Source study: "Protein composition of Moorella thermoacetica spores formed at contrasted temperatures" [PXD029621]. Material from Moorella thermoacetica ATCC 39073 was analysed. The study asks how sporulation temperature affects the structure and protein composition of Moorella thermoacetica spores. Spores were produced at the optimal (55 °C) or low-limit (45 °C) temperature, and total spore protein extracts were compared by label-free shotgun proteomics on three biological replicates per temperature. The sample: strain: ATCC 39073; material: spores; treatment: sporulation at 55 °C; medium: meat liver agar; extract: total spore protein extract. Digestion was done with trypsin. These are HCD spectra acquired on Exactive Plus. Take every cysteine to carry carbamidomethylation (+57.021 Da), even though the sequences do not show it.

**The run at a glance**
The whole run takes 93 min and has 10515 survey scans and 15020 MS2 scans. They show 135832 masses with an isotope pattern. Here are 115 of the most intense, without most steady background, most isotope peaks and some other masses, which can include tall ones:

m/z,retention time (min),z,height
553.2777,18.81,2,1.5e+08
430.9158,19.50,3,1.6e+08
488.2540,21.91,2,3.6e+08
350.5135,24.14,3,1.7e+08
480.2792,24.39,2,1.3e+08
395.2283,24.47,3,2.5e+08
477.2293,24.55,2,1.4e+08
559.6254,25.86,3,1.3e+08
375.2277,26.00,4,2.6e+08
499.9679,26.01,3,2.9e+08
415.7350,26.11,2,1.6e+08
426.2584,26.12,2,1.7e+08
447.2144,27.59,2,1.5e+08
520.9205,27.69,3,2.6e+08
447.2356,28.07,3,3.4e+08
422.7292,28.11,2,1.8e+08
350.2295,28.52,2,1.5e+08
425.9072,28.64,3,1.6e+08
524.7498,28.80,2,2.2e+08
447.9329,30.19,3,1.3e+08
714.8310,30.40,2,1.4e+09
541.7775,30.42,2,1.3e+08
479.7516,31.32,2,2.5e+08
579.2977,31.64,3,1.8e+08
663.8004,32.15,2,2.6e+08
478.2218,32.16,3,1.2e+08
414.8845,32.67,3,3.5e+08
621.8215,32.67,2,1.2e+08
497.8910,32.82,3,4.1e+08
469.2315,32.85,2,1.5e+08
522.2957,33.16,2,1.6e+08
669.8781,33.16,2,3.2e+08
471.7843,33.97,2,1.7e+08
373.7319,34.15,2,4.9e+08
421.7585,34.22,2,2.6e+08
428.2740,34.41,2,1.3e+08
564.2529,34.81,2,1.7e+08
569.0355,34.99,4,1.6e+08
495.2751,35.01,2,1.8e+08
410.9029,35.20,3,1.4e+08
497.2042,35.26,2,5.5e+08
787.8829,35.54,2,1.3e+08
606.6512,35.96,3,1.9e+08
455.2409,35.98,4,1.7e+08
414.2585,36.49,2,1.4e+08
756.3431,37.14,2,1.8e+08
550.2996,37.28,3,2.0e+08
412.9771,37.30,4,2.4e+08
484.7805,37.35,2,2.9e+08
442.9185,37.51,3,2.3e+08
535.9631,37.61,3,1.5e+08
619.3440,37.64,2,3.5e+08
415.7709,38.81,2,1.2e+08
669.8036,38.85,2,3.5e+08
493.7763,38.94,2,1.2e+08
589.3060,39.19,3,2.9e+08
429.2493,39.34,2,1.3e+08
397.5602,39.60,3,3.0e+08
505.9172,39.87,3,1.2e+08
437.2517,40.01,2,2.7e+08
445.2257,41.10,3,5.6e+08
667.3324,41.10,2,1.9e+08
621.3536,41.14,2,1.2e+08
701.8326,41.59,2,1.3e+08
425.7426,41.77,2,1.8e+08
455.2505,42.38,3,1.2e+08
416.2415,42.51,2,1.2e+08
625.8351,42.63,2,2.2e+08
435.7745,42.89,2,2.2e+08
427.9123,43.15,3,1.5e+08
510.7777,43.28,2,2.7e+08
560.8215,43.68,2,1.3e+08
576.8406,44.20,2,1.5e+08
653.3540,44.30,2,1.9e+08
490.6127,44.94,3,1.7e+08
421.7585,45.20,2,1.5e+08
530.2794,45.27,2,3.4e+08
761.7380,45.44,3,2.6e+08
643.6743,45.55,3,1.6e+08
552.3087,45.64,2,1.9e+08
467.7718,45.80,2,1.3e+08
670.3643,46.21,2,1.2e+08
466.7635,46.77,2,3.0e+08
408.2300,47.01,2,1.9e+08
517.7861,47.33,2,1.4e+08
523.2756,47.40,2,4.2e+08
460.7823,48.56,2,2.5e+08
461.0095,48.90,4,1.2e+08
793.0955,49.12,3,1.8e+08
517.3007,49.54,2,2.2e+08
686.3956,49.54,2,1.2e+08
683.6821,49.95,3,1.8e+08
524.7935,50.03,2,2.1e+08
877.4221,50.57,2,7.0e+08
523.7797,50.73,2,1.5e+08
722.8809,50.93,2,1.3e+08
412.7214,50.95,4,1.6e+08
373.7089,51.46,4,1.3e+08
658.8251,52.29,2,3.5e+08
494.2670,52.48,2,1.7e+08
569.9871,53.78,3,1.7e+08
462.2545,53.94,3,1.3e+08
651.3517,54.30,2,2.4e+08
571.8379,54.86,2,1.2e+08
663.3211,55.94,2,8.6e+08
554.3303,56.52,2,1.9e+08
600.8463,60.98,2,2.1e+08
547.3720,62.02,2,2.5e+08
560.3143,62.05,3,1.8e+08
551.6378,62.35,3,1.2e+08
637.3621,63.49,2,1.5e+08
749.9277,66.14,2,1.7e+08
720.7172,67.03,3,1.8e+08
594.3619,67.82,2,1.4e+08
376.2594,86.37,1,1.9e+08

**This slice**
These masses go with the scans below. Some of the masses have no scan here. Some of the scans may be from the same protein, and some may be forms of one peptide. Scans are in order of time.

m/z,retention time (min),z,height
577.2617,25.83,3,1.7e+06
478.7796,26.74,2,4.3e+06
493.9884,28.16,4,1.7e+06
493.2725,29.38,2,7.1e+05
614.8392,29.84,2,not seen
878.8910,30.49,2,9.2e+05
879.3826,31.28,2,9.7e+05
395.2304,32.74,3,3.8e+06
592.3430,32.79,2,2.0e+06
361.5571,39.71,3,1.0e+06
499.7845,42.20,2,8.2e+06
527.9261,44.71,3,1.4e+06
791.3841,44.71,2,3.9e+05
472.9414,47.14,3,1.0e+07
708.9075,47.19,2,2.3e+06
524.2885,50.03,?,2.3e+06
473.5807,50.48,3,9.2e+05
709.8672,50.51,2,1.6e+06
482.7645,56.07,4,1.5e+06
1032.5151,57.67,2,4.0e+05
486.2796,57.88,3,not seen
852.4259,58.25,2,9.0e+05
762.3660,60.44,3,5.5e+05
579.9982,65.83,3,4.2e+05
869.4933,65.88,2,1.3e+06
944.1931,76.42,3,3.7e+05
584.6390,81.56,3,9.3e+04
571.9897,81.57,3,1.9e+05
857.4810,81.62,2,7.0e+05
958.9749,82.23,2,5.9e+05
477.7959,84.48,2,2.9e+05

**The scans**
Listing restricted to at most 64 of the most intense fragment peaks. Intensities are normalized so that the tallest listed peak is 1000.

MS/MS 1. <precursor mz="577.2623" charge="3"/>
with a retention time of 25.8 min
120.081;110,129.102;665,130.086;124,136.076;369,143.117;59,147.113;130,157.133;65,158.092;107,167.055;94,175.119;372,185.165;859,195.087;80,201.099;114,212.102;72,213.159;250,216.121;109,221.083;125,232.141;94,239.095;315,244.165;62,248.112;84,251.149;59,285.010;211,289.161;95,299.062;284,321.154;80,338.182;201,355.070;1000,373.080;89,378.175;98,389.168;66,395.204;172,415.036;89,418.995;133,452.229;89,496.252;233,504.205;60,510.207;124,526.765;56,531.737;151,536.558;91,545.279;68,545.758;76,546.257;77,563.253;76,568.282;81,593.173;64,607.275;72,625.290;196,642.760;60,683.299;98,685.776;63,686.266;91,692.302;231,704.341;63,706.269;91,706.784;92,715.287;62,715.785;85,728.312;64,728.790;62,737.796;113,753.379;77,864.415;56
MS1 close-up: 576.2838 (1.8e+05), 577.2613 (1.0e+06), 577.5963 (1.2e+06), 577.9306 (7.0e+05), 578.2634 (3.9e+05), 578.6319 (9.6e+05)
Assignments: no ion series assigned
Top candidate: unassigned

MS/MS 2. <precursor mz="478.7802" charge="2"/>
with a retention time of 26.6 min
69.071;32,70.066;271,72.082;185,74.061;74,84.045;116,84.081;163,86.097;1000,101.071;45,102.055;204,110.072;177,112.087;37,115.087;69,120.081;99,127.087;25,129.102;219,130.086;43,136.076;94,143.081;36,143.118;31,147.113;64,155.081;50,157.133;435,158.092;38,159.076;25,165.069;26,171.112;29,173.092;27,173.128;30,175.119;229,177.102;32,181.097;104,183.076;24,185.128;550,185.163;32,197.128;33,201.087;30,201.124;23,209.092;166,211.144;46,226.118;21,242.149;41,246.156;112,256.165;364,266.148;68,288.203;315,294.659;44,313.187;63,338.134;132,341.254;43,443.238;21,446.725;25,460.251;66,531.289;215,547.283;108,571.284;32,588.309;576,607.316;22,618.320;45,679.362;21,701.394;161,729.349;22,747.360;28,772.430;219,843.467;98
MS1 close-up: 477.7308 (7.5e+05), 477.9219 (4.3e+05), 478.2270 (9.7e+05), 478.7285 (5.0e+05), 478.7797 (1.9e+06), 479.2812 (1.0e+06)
Assignments: 175.119 y1 +R; 531.289 y5; 266.148 y5²⁺; 588.309 y6 +G; 294.659 y6²⁺; 701.394 y7 +I; 772.430 y8 +A; 843.467 y9 +A; 185.128 b2 +IA; 256.165 b3 +A; 158.092 y1-NH3; 571.284 y6-NH3; 157.133 a2; 115.087 internal AA-CO; 127.087 internal GP-CO; 143.081 internal AA; 143.118 internal IG-CO; 155.081 internal GP; 171.112 internal IG; 173.092 internal AT; 226.118 internal GPA; 242.149 internal AIG; 313.187 internal AAIG; 70.066 immonium P; 74.061 immonium T; 86.097 immonium L/I; 112.087 immonium R-NH3
Top candidate: IAAIGPATSR
Estimated probability: 99%
Source protein: uroporphyrinogen-III C-methyltransferase (Moth_1248, Q2RJ27)

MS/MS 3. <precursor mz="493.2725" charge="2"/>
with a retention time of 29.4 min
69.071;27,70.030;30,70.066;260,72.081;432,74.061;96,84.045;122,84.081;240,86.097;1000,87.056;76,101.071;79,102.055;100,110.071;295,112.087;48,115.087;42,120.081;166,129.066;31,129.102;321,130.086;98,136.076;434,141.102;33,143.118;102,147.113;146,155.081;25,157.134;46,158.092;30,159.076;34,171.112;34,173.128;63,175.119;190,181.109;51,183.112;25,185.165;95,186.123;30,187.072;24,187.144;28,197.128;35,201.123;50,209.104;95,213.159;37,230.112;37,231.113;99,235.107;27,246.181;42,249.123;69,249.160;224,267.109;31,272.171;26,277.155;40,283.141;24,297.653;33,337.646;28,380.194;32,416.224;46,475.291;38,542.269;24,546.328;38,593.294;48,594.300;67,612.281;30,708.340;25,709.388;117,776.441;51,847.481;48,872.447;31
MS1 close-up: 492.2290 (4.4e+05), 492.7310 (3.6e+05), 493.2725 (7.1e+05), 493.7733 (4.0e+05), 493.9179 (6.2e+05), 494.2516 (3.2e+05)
Assignments: 147.113 y1 +K; 246.181 y2 +V; 475.291 y4 +TQ; 546.328 y5 +A; 709.388 y6 +Y; 872.447 y7 +Y; 277.155 b2 +IY; 129.102 y1-H2O; 130.086 y1-NH3; 249.160 a2; 230.112 internal TQ; 235.107 internal YA; 72.081 immonium V; 74.061 immonium T; 84.045 immonium Q-NH3; 84.081 immonium K-NH3; 86.097 immonium L/I; 101.071 immonium Q; 136.076 immonium Y
Top candidate: IYYATQVK
Estimated probability: 99%
Source protein: GTPase Der (der, Q2RIV4)

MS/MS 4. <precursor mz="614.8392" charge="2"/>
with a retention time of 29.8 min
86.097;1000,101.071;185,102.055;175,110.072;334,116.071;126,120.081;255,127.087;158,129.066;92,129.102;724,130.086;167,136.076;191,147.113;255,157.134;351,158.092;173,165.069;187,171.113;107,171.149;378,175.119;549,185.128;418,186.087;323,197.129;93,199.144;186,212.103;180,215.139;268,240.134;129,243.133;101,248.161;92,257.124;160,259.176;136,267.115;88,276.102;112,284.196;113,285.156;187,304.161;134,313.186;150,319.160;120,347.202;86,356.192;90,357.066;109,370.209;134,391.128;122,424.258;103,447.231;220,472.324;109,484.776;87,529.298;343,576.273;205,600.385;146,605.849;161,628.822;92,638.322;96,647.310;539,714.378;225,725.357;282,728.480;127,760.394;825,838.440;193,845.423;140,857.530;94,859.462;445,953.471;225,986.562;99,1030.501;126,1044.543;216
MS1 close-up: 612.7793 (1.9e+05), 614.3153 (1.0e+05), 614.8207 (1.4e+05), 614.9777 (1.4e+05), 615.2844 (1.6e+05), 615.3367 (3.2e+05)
Assignments: 175.119 y1 +R; 447.231 y4 +SGQ; 576.273 y5 +E; 647.310 y6 +A; 760.394 y7 +L; 859.462 y8 +V; 1044.543 y10 +GQ; 185.128 b2 +LA; 370.209 b4 +GQ; 158.092 y1-NH3; 157.134 a2; 257.124 internal AGQ; 284.196 internal VLA; 285.156 internal GQV; 356.192 internal AGQV; 86.097 immonium L/I; 101.071 immonium Q; 102.055 immonium E
Top candidate: LAGQVLAESGQR
Estimated probability: 90%
Source protein: Flagellar biosynthesis protein FlhF (Moth_0791, Q2RKD0)
Probably mixed in: M(+15.99)QDLSYQATR (2+, m/z 614.78): 276.102 b2; 347.202 y3; 391.128 b3; 638.322 y5; 725.357 y6; 838.440 y7; 953.471 y8

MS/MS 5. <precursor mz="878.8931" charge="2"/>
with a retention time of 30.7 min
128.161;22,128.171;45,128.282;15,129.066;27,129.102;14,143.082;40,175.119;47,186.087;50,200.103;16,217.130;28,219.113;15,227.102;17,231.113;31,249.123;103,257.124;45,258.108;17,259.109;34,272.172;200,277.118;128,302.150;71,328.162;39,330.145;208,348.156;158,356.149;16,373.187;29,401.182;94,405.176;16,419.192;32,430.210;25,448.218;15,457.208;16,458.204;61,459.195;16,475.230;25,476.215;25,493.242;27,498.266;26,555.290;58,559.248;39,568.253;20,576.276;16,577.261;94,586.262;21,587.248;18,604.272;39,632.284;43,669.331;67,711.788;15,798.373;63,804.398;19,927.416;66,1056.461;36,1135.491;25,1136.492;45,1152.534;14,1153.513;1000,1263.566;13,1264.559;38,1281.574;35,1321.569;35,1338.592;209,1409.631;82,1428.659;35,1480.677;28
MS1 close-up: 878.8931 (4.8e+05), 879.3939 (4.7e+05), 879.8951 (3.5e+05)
Assignments: 175.119 y1 +R; 272.172 y2 +P; 498.266 y4 +PE; 555.290 y5 +G; 669.331 y6 +N; 798.373 y7 +E; 927.416 y8 +E; 1056.461 y9 +E; 1153.513 y10 +P; 577.261 y10²⁺; 1281.574 y11 +Q; 1338.592 y12 +G; 1409.631 y13 +A; 1480.677 y14 +A; 277.118 b2 +EF; 348.156 b3 +A; 419.192 b4 +A; 476.215 b5 +G; 604.272 b6 +Q; 1136.492 y10-NH3; 568.253 y10-H2O²⁺; 1263.566 y11-H2O; 632.284 y11-H2O²⁺; 1321.569 y12-NH3; 259.109 b2-H2O; 330.145 b3-H2O; 401.182 b4-H2O; 458.204 b5-H2O; 586.262 b6-H2O; 587.248 b6-NH3; 249.123 a2; 448.218 a5; 576.276 a6; 129.066 internal AG; 143.082 internal AA; 186.087 internal GQ; 200.103 internal AAG; 219.113 internal FA; 227.102 internal PE; 257.124 internal AGQ; 328.162 internal AAGQ
Top candidate: EFAAGQPEEENGPEPR
Estimated probability: 99%
Source protein: Ribosome hibernation promoting factor (hpf, Q2RLX7)

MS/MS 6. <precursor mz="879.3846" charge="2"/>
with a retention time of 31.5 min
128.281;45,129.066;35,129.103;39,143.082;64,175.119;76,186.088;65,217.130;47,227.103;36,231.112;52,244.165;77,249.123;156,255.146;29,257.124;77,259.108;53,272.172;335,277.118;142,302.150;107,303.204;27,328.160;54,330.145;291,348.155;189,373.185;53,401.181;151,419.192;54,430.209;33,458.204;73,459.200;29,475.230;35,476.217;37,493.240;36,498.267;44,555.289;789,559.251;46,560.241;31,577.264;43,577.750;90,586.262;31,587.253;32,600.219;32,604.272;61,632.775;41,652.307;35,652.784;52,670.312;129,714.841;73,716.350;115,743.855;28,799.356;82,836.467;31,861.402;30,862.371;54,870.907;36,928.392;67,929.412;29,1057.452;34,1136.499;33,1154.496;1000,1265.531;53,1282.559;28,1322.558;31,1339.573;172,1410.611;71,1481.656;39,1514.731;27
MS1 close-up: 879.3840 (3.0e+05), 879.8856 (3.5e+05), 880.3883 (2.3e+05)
Against scan 5, this peptide measures about 0.98 Da heavier. Recurring here: scan 5's b3, b4, b5, b6, y1, y2, y4 and y5. Shifted by that mass: scan 5's y6 to 670.312, y7 to 799.356, y8 to 928.392, y9 to 1057.452, y10 to 1154.496.
Assignments: 175.119 y1 +R; 272.172 y2 +P; 498.267 y4 +PE; 555.289 y5 +G; 670.312 y6 +N(+0.98); 799.356 y7 +E; 928.392 y8 +E; 1057.452 y9 +E; 1154.496 y10 +P; 577.750 y10²⁺; 1282.559 y11 +Q; 1339.573 y12 +G; 1410.611 y13 +A; 1481.656 y14 +A; 277.118 b2 +EF; 348.155 b3 +A; 419.192 b4 +A; 476.217 b5 +G; 604.272 b6 +Q; 255.146 y2-NH3; 652.307 y6-H2O; 1265.531 y11-NH3; 632.775 y11-H2O²⁺; 1322.558 y12-NH3; 259.108 b2-H2O; 330.145 b3-H2O; 401.181 b4-H2O; 458.204 b5-H2O; 586.262 b6-H2O; 249.123 a2; 129.066 internal AG; 143.082 internal AA; 186.088 internal GQ; 227.103 internal PE; 257.124 internal AGQ; 328.160 internal AAGQ; 600.219 internal PEEEN(+0.98)
Top candidate: EFAAGQPEEEN(+0.98)GPEPR
Estimated probability: 99%
Source protein: Ribosome hibernation promoting factor (hpf, Q2RLX7)

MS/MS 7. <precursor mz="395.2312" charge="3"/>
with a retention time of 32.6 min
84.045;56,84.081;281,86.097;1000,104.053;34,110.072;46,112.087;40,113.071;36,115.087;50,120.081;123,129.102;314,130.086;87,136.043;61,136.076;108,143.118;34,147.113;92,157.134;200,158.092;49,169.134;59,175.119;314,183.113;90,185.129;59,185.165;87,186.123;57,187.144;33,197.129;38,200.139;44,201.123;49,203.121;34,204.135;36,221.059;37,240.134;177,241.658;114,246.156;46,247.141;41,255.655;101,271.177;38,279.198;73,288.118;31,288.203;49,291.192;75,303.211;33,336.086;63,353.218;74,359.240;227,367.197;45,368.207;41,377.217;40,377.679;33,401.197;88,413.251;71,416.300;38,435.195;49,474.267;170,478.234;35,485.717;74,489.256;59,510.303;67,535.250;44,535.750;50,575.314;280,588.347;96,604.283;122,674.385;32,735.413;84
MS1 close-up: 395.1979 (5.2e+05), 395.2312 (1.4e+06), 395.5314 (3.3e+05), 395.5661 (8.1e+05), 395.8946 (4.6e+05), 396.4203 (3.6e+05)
Assignments: 175.119 y1 +R; 288.203 y2 +L; 359.240 y3 +A; 474.267 y4 +D; 575.314 y5 +T; 674.385 y6 +V; 186.123 b2 +GK; 413.251 b4 +NL; 510.303 b5 +P; 255.655 b5²⁺; 158.092 y1-NH3; 271.177 y2-NH3; 377.217 y7-H2O²⁺; 247.141 b5-NH3²⁺; 157.134 internal AL-CO; 169.134 internal PV-CO; 183.113 internal VT-H2O; 185.129 internal AL; 197.129 internal PV; 201.123 internal VT; 288.118 internal TDA; 84.081 immonium K-NH3; 86.097 immonium L/I; 112.087 immonium R-NH3
Top candidate: GKNLPVTDALR
Estimated probability: 99%
Source protein: Ribosome hibernation promoting factor (hpf, Q2RLX7)

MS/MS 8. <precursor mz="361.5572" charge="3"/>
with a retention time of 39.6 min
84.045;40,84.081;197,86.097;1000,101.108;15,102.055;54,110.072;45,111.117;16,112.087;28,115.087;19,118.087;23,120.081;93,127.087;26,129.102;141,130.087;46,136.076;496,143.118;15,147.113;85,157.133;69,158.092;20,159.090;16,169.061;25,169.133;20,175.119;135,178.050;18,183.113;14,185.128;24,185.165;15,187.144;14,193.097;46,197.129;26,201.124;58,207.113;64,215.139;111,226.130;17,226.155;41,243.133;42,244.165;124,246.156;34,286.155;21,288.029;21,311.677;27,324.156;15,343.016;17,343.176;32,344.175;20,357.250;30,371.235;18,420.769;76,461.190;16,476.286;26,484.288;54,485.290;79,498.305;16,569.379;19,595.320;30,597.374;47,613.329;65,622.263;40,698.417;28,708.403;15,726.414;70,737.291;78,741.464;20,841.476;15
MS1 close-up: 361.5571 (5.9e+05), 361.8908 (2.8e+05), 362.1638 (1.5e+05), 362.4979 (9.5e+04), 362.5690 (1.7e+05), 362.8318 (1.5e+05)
Assignments: 147.113 y1 +K; 244.165 y2 +P; 357.250 y3 +L; 741.464 y6 +IRD; 371.235 y6²⁺; 420.769 y7²⁺ +V; 485.290 y8²⁺ +E; 243.133 b2 +LE; 726.414 b6; 129.102 y1-H2O; 130.087 y1-NH3; 226.155 y2-H2O; 476.286 y8-H2O²⁺; 708.403 b6-H2O; 215.139 a2; 698.417 a6; 484.288 internal VIRD; 498.305 internal EVIR; 84.045 immonium E-H2O; 84.081 immonium K-NH3; 86.097 immonium L/I; 101.108 immonium K; 102.055 immonium E; 112.087 immonium R-NH3
Top candidate: LEVIRDLPK
Estimated probability: 98%
Source protein: Uroporphyrinogen decarboxylase (URO-D) domain-containing protein (Moth_1314, Q2RIW2)

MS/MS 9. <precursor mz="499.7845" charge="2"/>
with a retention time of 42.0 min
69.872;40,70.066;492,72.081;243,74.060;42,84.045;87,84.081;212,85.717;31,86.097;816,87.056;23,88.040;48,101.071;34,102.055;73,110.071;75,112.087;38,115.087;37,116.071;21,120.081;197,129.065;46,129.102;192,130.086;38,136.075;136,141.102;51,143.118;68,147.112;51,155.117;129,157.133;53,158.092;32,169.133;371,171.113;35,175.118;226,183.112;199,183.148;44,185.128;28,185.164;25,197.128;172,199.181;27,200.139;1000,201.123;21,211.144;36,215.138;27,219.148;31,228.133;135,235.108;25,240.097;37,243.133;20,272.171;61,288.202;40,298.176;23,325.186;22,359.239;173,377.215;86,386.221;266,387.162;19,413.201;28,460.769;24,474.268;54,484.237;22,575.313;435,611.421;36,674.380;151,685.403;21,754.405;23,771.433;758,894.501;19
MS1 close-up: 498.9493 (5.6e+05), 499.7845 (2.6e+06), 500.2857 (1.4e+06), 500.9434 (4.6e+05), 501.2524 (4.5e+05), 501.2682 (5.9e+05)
Against scan 7, this peptide measures about 185.12 Da lighter. The peaks in common include scan 7's y1, y2, y3, y4, y5 and y6. Shifted by that mass: scan 7's b4 to 228.133 (b2 here), b5 to 325.186 (b3 here).
Assignments: 175.118 y1 +R; 288.202 y2 +L; 359.239 y3 +A; 474.268 y4 +D; 575.313 y5 +T; 674.380 y6 +V; 771.433 y7 +P; 386.221 y7²⁺; 228.133 b2 +NL; 325.186 b3 +P; 158.092 y1-NH3; 754.405 y7-NH3; 377.215 y7-H2O²⁺; 87.056 a1; 200.139 a2; 157.133 internal AL-CO; 169.133 internal PV-CO; 183.112 internal VT-H2O; 183.148 internal LP-CO; 185.128 internal AL; 197.128 internal PV; 201.123 internal VT; 211.144 internal LP; 298.176 internal PVT; 413.201 internal PVTD; 484.237 internal PVTDA; 70.066 immonium P; 72.081 immonium V; 74.060 immonium T; 86.097 immonium L/I; 88.040 immonium D; 112.087 immonium R-NH3
Top candidate: NLPVTDALR
Estimated probability: 99%
Source protein: Ribosome hibernation promoting factor (hpf, Q2RLX7)

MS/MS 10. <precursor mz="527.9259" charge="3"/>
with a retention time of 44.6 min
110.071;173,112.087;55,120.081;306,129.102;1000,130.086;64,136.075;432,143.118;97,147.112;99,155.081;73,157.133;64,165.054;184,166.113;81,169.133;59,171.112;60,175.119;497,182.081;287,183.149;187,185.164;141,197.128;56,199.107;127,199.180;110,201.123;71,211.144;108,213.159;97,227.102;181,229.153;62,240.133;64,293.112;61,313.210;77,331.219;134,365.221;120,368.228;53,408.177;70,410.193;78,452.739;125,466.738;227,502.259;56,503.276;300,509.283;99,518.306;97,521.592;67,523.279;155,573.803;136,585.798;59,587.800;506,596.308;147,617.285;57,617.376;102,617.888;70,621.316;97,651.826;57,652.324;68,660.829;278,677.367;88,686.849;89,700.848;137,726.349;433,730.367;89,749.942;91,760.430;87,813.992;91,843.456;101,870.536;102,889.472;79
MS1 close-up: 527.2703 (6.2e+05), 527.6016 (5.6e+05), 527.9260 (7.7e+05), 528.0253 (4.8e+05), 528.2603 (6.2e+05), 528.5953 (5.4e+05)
Assignments: 182.081 y1 +Y; 408.177 y3 +PE; 313.210 b2 +RR; 410.193 b7²⁺; 466.738 b8²⁺ +L; 523.279 b9²⁺ +I; 587.800 b10²⁺ +E; 700.848 b12²⁺ +PE; 293.112 y2-H2O; 112.087 immonium R-NH3; 136.075 immonium Y
Top candidate: RRDGNYGLIEPEY
Estimated probability: 99%
Source protein: Ribosome hibernation promoting factor (hpf, Q2RLX7)

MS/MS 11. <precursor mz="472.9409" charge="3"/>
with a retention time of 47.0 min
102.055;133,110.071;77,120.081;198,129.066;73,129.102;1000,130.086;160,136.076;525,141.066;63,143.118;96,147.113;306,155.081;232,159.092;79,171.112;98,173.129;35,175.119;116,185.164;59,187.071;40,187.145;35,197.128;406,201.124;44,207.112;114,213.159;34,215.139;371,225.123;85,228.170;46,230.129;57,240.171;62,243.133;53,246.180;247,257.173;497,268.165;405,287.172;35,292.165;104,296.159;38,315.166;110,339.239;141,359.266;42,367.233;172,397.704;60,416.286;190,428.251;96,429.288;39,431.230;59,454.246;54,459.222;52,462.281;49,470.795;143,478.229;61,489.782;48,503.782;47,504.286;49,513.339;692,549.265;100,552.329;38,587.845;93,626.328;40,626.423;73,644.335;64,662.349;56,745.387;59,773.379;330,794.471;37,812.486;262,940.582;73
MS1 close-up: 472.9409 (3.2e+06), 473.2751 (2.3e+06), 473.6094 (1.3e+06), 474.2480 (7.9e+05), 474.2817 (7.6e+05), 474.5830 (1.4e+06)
Assignments: 147.113 y1 +K; 246.180 y2 +V; 359.266 y3 +I; 416.286 y4 +G; 513.339 y5 +P; 257.173 y5²⁺; 626.423 y6 +L; 812.486 y8 +GE; 940.582 y9 +K; 470.795 y9²⁺; 552.329 y10²⁺ +Y; 587.845 y11²⁺ +A; 243.133 b2 +EL; 662.349 b6; 129.102 y1-H2O; 130.086 y1-NH3; 228.170 y2-H2O; 794.471 y8-H2O; 462.281 y9-NH3²⁺; 225.123 b2-H2O; 296.159 b3-H2O; 459.222 b4-H2O; 644.335 b6-H2O; 773.379 b7-H2O; 102.055 a1; 215.139 a2; 143.118 internal GI-CO; 155.081 internal PG; 171.112 internal GI; 185.164 internal IV-CO; 187.071 internal GE; 213.159 internal IV; 268.165 internal LPG; 292.165 internal YK; 315.166 internal KGE; 367.233 internal PGIV; 428.251 internal KGEL; 478.229 internal YKGE; 136.076 immonium Y
Top candidate: ELAYKGELPGIVK
Estimated probability: 99%
Source protein: Small ribosomal subunit protein uS14 (rpsZ, Q2RFR0)

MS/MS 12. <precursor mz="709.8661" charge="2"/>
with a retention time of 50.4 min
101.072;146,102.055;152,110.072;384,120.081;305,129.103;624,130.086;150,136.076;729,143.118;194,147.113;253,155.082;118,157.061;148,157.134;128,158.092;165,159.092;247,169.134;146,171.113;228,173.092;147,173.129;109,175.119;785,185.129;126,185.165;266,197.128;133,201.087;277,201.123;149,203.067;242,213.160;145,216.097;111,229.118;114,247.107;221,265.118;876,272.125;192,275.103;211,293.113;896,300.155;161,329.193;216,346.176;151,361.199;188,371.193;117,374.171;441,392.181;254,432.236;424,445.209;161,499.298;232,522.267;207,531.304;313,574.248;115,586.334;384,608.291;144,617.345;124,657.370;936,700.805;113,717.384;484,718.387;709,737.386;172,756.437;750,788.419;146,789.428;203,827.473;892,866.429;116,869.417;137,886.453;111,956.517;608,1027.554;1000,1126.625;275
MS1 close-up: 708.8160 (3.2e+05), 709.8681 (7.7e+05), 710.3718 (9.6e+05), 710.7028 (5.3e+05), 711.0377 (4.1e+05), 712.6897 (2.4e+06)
Assignments: 175.119 y1 +R; 329.193 y3 +GP; 499.298 y5 +GL; 586.334 y6 +S; 657.370 y7 +A; 756.437 y8 +V; 827.473 y9 +A; 956.517 y10 +E; 1027.554 y11 +A; 1126.625 y12 +V; 293.113 b2 +EY; 392.181 b3 +V; 158.092 y1-NH3; 275.103 b2-H2O; 374.171 b3-H2O; 445.209 b4-H2O; 574.248 b5-H2O; 102.055 a1; 265.118 a2; 143.118 internal VA-CO; 155.082 internal GP; 171.113 internal VA; 173.092 internal AE-CO; 201.087 internal AE; 216.097 internal ASG; 272.125 internal AEA; 300.155 internal VAE; 371.193 internal VAEA; 136.076 immonium Y
Top candidate: EYVAEAVASGLGPR
Estimated probability: 99%
Source protein: uroporphyrinogen-III C-methyltransferase (Moth_1248, Q2RJ27)

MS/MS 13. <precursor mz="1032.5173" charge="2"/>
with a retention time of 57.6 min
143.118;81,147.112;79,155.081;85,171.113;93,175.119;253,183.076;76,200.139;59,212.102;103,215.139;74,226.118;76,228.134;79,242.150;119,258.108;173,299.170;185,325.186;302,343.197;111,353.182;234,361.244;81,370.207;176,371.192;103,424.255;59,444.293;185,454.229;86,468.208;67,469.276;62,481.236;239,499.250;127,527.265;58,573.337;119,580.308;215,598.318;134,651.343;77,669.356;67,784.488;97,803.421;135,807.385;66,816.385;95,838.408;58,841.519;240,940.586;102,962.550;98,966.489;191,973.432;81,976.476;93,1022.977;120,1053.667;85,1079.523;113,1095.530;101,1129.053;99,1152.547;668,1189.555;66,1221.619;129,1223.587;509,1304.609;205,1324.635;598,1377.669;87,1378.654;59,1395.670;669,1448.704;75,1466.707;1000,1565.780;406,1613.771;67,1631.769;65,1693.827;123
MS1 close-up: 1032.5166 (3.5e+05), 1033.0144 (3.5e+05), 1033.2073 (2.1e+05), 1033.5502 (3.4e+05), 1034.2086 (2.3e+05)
Assignments: 175.119 y1 +R; 444.293 y4 +GLV; 573.337 y5 +E; 803.421 y7 +TE; 966.489 y8 +Y; 1095.530 y9 +E; 1152.547 y10 +G; 1223.587 y11 +A; 1324.635 y12 +T; 1395.670 y13 +A; 1466.707 y14 +A; 1565.780 y15 +V; 1693.827 y16 +Q; 258.108 b3 +EAG; 371.192 b4 +L; 499.250 b5 +Q; 598.318 b6 +V; 669.356 b7 +A; 1377.669 y13-H2O; 1378.654 y13-NH3; 1448.704 y14-H2O; 838.408 y16-H2O²⁺; 183.076 b2-H2O; 353.182 b4-H2O; 481.236 b5-H2O; 580.308 b6-H2O; 651.343 b7-H2O; 343.197 a4; 200.139 internal QV-CO; 228.134 internal QV; 242.150 internal LQ; 299.170 internal GLQ; 370.207 internal AGLQ
Top candidate: EAGLQVAATAGEYTEEGLVR
Estimated probability: 99%
Source protein: uroporphyrinogen-III C-methyltransferase (Moth_1248, Q2RJ27)
Probably mixed in: LGVNPPIRDSGDHEGSPGCVLVGPAGVVTLK (3+, m/z 1033.21): 147.112 y1; 171.113 b2; 361.244 y3; 784.488 y8; 940.586 y10; 1053.667 y11; 1221.619 b12; 1631.769 b16

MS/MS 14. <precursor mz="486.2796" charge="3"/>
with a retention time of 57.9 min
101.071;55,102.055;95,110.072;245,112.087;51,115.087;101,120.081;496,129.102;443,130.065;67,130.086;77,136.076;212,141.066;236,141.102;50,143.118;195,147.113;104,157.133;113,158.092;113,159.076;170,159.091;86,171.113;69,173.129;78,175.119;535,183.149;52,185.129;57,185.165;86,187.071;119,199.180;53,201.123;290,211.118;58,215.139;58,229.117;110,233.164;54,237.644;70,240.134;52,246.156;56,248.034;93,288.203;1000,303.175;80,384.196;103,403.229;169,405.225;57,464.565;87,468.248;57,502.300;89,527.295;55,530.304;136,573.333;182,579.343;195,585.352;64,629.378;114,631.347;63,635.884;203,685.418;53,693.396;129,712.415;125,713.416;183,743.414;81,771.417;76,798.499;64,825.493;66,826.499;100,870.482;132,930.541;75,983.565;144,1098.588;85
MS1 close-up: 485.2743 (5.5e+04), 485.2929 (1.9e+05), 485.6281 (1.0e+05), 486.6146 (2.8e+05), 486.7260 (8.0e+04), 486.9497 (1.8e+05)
Assignments: 175.119 y1 +R; 288.203 y2 +L; 403.229 y3 +D; 502.300 y4 +V; 573.333 y5 +A; 930.541 y8 +PFL; 579.343 y10²⁺ +AR; 635.884 y11²⁺ +I; 693.396 y12²⁺ +D; 187.071 b2 +AD; 527.295 b5 +IAR; 771.417 b7 +PF; 158.092 y1-NH3; 159.076 a2; 143.118 internal AV-CO; 157.133 internal IA-CO; 171.113 internal AV; 185.129 internal IA; 201.123 internal DI-CO; 229.117 internal DI; 112.087 immonium R-NH3; 120.081 immonium F
Top candidate: ADIARPFLAVDLR
Estimated probability: 99%
Source protein: uroporphyrinogen-III C-methyltransferase (Moth_1248, Q2RJ27)
Probably mixed in: RFTPPLIVNIAGR (3+, m/z 485.29): 303.175 y3; 405.225 b3; 530.304 y5; 712.415 b6; 825.493 b7

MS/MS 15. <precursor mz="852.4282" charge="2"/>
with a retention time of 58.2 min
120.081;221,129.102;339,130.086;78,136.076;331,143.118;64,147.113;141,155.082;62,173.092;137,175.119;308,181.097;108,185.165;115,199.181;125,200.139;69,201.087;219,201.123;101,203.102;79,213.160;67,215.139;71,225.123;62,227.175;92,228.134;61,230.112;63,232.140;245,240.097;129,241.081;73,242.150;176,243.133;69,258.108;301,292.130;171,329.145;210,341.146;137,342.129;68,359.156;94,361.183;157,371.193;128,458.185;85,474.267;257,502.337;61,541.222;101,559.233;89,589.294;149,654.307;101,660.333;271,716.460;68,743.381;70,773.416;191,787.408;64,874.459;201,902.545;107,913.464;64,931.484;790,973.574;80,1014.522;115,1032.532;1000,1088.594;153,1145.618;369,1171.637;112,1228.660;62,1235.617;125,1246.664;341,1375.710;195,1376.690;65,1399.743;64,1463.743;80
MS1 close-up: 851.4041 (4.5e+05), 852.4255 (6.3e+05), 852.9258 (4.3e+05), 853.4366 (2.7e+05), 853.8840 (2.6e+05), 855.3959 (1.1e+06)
Assignments: 175.119 y1 +R; 232.140 y2 +G; 361.183 y3 +E; 474.267 y4 +I; 589.294 y5 +D; 660.333 y6 +A; 773.416 y7 +L; 874.459 y8 +T; 931.484 y9 +G; 1032.532 y10 +T; 1145.618 y11 +L; 1246.664 y12 +T; 1375.710 y13 +E; 201.087 b2 +AE; 329.145 b3 +Q; 458.185 b4 +E; 559.233 b5 +T; 1014.522 y10-H2O; 1228.660 y12-H2O; 743.381 y14-H2O²⁺; 541.222 b5-H2O; 654.307 b6-H2O; 173.092 a2; 215.139 internal TL; 225.123 internal IE-H2O; 230.112 internal EQ-CO; 240.097 internal EQ-H2O; 243.133 internal IE; 258.108 internal EQ; 341.146 internal QET-H2O; 359.156 internal QET
Top candidate: AEQETLTGTLADIEGR
Estimated probability: 99%
Source protein: uroporphyrinogen-III C-methyltransferase (Moth_1248, Q2RJ27)

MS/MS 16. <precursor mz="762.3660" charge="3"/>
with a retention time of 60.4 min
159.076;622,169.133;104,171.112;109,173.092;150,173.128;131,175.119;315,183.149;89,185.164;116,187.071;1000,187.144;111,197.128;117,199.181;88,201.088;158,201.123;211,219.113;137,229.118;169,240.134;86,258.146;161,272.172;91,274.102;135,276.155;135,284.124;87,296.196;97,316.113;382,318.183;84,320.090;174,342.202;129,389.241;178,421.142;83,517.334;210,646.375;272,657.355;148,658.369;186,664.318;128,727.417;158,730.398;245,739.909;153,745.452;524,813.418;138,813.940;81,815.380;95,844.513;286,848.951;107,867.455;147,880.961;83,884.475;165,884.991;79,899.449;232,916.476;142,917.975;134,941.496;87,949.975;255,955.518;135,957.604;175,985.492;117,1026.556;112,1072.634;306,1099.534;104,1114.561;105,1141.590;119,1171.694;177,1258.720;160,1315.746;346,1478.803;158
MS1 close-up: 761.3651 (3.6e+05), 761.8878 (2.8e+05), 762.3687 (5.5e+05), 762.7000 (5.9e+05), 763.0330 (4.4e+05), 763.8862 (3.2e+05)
Assignments: 276.155 y2 +EK; 389.241 y3 +L; 517.334 y4 +K; 646.375 y5 +E; 745.452 y6 +V; 844.513 y7 +V; 957.604 y8 +L; 1072.634 y9 +D; 1171.694 y10 +V; 1258.720 y11 +S; 1315.746 y12 +G; 658.369 y12²⁺; 1478.803 y13 +Y; 739.909 y13²⁺; 813.418 y14²⁺ +M(+15.99); 899.449 y16²⁺ +GD; 949.975 y17²⁺ +T; 985.492 y18²⁺ +A; 187.071 b2 +GE; 316.113 b3 +E; 258.146 y2-H2O; 867.455 y16-CH4SO²⁺; 917.975 y17-CH4SO²⁺; 159.076 a2; 173.092 internal AT; 201.088 internal EA; 201.123 internal DL-CO; 229.118 internal DL; 274.102 internal TGD; 320.090 internal GDM(+15.99); 421.142 internal TGDM(+15.99)
Top candidate: GEEATGDM(+15.99)YGSVDLVVEKLEK
Estimated probability: 99%
Source protein: Ribosome hibernation promoting factor (hpf, Q2RLX7)

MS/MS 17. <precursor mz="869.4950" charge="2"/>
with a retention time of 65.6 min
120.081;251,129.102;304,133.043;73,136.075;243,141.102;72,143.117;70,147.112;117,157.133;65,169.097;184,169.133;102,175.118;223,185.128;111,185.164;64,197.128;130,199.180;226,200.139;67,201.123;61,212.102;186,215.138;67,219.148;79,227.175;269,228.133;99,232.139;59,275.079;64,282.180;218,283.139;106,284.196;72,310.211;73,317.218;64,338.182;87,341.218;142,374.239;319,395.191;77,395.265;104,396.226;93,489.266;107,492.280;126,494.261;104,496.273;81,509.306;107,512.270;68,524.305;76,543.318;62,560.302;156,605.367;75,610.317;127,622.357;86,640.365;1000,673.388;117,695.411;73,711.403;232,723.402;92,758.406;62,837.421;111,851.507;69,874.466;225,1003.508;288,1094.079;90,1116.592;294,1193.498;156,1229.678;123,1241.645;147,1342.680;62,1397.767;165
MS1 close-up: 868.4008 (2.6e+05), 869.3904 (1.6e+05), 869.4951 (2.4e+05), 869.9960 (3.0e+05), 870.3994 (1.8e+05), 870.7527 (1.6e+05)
Assignments: 147.112 y1 +K; 317.218 y3 +AV; 543.318 y5 +PE; 640.365 y6 +P; 711.403 y7 +A; 874.466 y8 +Y; 1003.508 y9 +E; 1116.592 y10 +L; 1229.678 y11 +L; 1397.767 y13 +PA; 227.175 b2 +LL; 341.218 b3 +N; 509.306 b5 +PA; 129.102 y1-H2O; 622.357 y6-H2O; 492.280 b5-NH3; 605.367 b6-NH3; 199.180 a2; 141.102 internal PA-CO; 157.133 internal AL-CO; 169.097 internal PA; 185.128 internal AL; 200.139 internal LN-CO; 212.102 internal NP; 228.133 internal LN; 282.180 internal PAL; 283.139 internal NPA; 395.191 internal APPE; 395.265 internal PALL; 396.226 internal LNPA; 494.261 internal PPEAV; 524.305 internal PALLE; 136.075 immonium Y
Top candidate: LLNPALLEYAPPEAVK
Estimated probability: 99%
Source protein: uroporphyrinogen-III C-methyltransferase (Moth_1248, Q2RJ27)

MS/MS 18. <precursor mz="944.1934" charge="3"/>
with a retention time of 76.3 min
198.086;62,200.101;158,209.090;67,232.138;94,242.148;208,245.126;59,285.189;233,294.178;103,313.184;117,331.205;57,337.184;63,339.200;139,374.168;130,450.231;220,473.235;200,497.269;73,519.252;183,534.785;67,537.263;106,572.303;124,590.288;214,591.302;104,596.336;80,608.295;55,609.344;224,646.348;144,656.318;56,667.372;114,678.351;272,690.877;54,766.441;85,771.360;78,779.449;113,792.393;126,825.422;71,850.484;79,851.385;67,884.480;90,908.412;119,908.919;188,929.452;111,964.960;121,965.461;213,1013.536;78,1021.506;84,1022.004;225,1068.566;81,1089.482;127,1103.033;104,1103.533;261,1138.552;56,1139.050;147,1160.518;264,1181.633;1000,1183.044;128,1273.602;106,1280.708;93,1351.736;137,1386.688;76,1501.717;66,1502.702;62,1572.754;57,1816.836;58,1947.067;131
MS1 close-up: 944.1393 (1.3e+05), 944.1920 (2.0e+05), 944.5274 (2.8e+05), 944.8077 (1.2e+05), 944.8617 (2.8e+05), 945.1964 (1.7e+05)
Assignments: 609.344 y5; 779.449 y7 +GI; 850.484 y8 +A; 1013.536 y9 +Y; 1181.633 y11 +PA; 1280.708 y12 +V; 1351.736 y13 +A; 1947.067 y20; 200.101 b3 +AAG; 313.184 b4 +I; 884.480 b9; 667.372 y13-H2O²⁺; 285.189 a4; 242.148 internal AGI; 374.168 internal PFE; 473.235 internal PFEV; 497.269 internal PGVTAA; 572.303 internal PFEVV
Top candidate: AAGIPFEVVPGVTAAVAVPAYAGIPVTHR
Estimated probability: 90%
Source protein: uroporphyrinogen-III C-methyltransferase (Moth_1248, Q2RJ27)
Probably mixed in: QPIQSAYLIDQADLIACHNPSYVGR (3+, m/z 943.81): 232.138 y2; 331.205 y3; 339.200 b3; 678.351 y6; 792.393 y7; 929.452 y8; 1089.482 y9; 1160.518 y10; 1273.602 y11; 1386.688 y12; 1501.717 y13; 1572.754 y14

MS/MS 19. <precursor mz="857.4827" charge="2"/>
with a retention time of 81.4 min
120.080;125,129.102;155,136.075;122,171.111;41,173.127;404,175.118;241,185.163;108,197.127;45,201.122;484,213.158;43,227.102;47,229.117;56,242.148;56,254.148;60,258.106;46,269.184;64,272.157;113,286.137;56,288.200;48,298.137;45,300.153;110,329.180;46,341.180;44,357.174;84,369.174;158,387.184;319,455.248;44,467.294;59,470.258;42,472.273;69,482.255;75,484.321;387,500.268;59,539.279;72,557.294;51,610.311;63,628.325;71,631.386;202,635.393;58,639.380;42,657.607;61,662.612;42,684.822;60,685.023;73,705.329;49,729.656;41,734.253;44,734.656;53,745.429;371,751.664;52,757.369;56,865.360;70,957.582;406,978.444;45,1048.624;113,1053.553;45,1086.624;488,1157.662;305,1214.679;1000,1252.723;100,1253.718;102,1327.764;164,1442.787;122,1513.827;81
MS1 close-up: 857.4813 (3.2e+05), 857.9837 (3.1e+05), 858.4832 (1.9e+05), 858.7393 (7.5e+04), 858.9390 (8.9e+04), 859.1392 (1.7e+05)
Assignments: 175.118 y1 +R; 288.200 y2 +I; 484.321 y4 +PV; 631.386 y5 +F; 745.429 y6 +N; 957.582 y8 +VI; 1086.624 y9 +E; 1157.662 y10 +A; 1214.679 y11 +G; 1327.764 y12 +L; 1442.787 y13 +D; 1513.827 y14 +A; 201.122 b2 +SL; 272.157 b3 +A; 387.184 b4 +D; 500.268 b5 +L; 557.294 b6 +G; 628.325 b7 +A; 757.369 b8 +E; 467.294 y4-NH3; 254.148 b3-H2O; 369.174 b4-H2O; 482.255 b5-H2O; 539.279 b6-H2O; 610.311 b7-H2O; 173.127 a2; 472.273 a5; 171.111 internal LG; 185.163 internal VI-CO; 197.127 internal PV; 213.158 internal VI; 229.117 internal DL; 242.148 internal LGA; 258.106 internal GAE; 286.137 internal DLG; 300.153 internal LAD; 357.174 internal ADLG; 120.080 immonium F
Top candidate: SLADLGAEVINFPVIR
Estimated probability: 99%
Source protein: uroporphyrinogen-III C-methyltransferase (Moth_1248, Q2RJ27)

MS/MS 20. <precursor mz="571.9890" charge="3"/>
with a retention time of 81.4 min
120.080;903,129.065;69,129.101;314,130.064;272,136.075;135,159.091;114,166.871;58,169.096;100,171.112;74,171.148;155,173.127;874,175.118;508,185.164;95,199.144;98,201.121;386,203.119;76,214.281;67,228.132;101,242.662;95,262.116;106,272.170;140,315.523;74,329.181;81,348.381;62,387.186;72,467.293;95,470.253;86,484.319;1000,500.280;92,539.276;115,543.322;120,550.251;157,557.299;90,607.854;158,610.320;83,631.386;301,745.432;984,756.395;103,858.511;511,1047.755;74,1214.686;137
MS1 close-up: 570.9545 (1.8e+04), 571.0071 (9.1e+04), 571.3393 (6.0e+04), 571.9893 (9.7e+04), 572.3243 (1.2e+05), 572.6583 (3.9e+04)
The same neutral mass as scan 19, in a different charge state and at about the same time. The peaks in common include that scan's b4, b5, b6, y1, y4, y5, y6 and y11.
Assignments: 175.118 y1 +R; 484.319 y4 +PVI; 242.662 y4²⁺; 631.386 y5 +F; 745.432 y6 +N; 858.511 y7 +I; 1214.686 y11; 607.854 y11²⁺; 201.121 b2 +SL; 387.186 b4 +AD; 500.280 b5 +L; 557.299 b6 +G; 467.293 y4-NH3; 539.276 b6-H2O; 610.320 b7-H2O; 173.127 a2; 129.065 internal GA; 171.112 internal LG; 228.132 internal IN; 262.116 internal NF; 120.080 immonium F
Top candidate: SLADLGAEVINFPVIR
Estimated probability: 99%
Source protein: uroporphyrinogen-III C-methyltransferase (Moth_1248, Q2RJ27)

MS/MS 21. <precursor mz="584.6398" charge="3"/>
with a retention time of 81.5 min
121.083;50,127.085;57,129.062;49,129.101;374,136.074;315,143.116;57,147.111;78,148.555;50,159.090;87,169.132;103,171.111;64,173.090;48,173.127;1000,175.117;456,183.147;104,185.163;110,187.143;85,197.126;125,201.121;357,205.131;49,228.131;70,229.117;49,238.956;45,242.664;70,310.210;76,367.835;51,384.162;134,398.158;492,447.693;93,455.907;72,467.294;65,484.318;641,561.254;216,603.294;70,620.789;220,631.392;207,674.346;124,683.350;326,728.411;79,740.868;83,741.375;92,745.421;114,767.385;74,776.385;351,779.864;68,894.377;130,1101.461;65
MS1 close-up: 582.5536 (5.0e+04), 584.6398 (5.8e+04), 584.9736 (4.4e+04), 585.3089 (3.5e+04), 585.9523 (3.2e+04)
Relative to scan 19, the neutral mass is about 37.95 Da heavier. The peaks in common include that scan's b2, y1, y4, y5 and y6.
Assignments: 175.117 y1 +R; 484.318 y4 +PVI; 242.664 y4²⁺; 631.392 y5 +F; 745.421 y6 +N; 683.350 y12²⁺; 740.868 y13²⁺ +D; 776.385 y14²⁺ +A; 201.121 b2 +SL; 894.377 b9; 467.294 y4-NH3; 728.411 y6-NH3; 674.346 y12-H2O²⁺; 767.385 y14-H2O²⁺; 173.127 a2; 143.116 internal LG-CO; 169.132 internal PV-CO; 171.111 internal LG; 197.126 internal PV; 228.131 internal IN; 229.117 internal DL; 310.210 internal PVI; 741.375 y13²⁺ 13C
Top candidate: SLADLGAEVINFPVIR and a calcium ion in place of two protons (+37.947 Da), position not fixed by the fragments
Estimated probability: 90%
Source protein: uroporphyrinogen-III C-methyltransferase (Moth_1248, Q2RJ27)

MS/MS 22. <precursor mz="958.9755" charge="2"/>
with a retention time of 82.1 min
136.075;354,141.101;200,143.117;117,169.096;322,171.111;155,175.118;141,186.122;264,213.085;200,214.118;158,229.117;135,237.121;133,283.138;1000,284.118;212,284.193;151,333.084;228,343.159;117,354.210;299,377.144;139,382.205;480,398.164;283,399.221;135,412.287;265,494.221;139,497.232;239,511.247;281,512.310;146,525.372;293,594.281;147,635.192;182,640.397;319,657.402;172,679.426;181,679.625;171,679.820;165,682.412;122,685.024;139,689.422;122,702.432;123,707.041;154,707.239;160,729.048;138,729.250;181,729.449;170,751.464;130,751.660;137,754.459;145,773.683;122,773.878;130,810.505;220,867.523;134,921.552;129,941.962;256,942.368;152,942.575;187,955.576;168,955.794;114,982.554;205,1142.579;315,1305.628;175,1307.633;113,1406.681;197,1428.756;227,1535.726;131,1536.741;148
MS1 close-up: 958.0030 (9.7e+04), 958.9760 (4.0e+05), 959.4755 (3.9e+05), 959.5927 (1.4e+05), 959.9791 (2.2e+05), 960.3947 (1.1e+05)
Assignments: no ion series assigned
Top candidate: no peptide assigned

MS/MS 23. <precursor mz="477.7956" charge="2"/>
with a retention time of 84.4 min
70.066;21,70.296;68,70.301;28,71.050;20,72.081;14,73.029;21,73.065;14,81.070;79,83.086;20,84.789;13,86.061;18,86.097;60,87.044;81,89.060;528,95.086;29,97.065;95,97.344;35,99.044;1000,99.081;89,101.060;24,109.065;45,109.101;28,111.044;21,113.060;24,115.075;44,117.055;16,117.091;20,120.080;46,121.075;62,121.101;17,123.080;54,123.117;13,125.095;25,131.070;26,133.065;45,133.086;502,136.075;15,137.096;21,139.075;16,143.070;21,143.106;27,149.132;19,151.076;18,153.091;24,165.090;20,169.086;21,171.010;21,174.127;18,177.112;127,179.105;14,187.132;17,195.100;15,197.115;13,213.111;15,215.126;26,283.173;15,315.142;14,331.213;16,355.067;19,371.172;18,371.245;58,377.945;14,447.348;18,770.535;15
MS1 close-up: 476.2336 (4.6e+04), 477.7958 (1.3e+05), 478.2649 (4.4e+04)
Assignments: no ion series assigned
Top candidate: unidentified

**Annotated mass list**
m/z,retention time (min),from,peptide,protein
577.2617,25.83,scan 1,not assigned,-
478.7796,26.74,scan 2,IAAIGPATSR,uroporphyrinogen-III C-methyltransferase (Q2RJ27)
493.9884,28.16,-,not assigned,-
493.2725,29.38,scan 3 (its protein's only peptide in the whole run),IYYATQVK,der (rests on one peptide)
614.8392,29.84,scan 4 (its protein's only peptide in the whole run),LAGQVLAESGQR,Flagellar biosynthesis protein FlhF (Q2RKD0) (rests on one peptide)
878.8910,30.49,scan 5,EFAAGQPEEENGPEPR,hpf
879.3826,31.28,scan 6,EFAAGQPEEEN(+0.98)GPEPR,hpf
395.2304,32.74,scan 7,GKNLPVTDALR,hpf
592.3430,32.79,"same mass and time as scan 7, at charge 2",GKNLPVTDALR,hpf
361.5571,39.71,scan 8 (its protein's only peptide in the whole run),LEVIRDLPK,Uroporphyrinogen decarboxylase (URO-D) domain-containing protein (Q2RIW2) (rests on one peptide)
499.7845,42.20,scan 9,NLPVTDALR,hpf
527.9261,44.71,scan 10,RRDGNYGLIEPEY,hpf
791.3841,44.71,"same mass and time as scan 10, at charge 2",RRDGNYGLIEPEY,hpf
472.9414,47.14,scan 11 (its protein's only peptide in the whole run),ELAYKGELPGIVK,rpsZ (rests on one peptide)
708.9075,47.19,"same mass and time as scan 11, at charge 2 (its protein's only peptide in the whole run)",ELAYKGELPGIVK,rpsZ (rests on one peptide)
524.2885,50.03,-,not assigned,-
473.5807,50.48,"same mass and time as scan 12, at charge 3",EYVAEAVASGLGPR,uroporphyrinogen-III C-methyltransferase (Q2RJ27)
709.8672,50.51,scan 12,EYVAEAVASGLGPR,uroporphyrinogen-III C-methyltransferase (Q2RJ27)
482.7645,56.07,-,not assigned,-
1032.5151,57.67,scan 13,EAGLQVAATAGEYTEEGLVR,uroporphyrinogen-III C-methyltransferase (Q2RJ27)
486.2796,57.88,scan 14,ADIARPFLAVDLR,uroporphyrinogen-III C-methyltransferase (Q2RJ27)
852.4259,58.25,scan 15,AEQETLTGTLADIEGR,uroporphyrinogen-III C-methyltransferase (Q2RJ27)
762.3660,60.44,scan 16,GEEATGDM(+15.99)YGSVDLVVEKLEK,hpf
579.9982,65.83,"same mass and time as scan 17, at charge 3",LLNPALLEYAPPEAVK,uroporphyrinogen-III C-methyltransferase (Q2RJ27)
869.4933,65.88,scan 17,LLNPALLEYAPPEAVK,uroporphyrinogen-III C-methyltransferase (Q2RJ27)
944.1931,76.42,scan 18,AAGIPFEVVPGVTAAVAVPAYAGIPVTHR,uroporphyrinogen-III C-methyltransferase (Q2RJ27)
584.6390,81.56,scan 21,"SLADLGAEVINFPVIR and a calcium ion in place of two protons (+37.947 Da), position not fixed by the fragments",uroporphyrinogen-III C-methyltransferase (Q2RJ27)
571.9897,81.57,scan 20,SLADLGAEVINFPVIR,uroporphyrinogen-III C-methyltransferase (Q2RJ27)
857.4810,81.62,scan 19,SLADLGAEVINFPVIR,uroporphyrinogen-III C-methyltransferase (Q2RJ27)
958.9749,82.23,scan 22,not assigned,-
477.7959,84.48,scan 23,not assigned,-

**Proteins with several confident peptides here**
- Scans 2, 12, 13, 14, 15, 17, 18, 19, 20 and 21: 8 peptides of uroporphyrinogen-III C-methyltransferase (Moth_1248, Q2RJ27). These scans cover residues 40-55, 109-137, 207-222, 274-289, 342-351, 366-379, 390-402 and 479-498 of its 520 residues.
- Scans 5, 6, 7, 9, 10 and 16: 5 peptides of Ribosome hibernation promoting factor (hpf, Q2RLX7). These scans cover residues 22-32, 78-98, 118-133 and 178-190 of its 190 residues.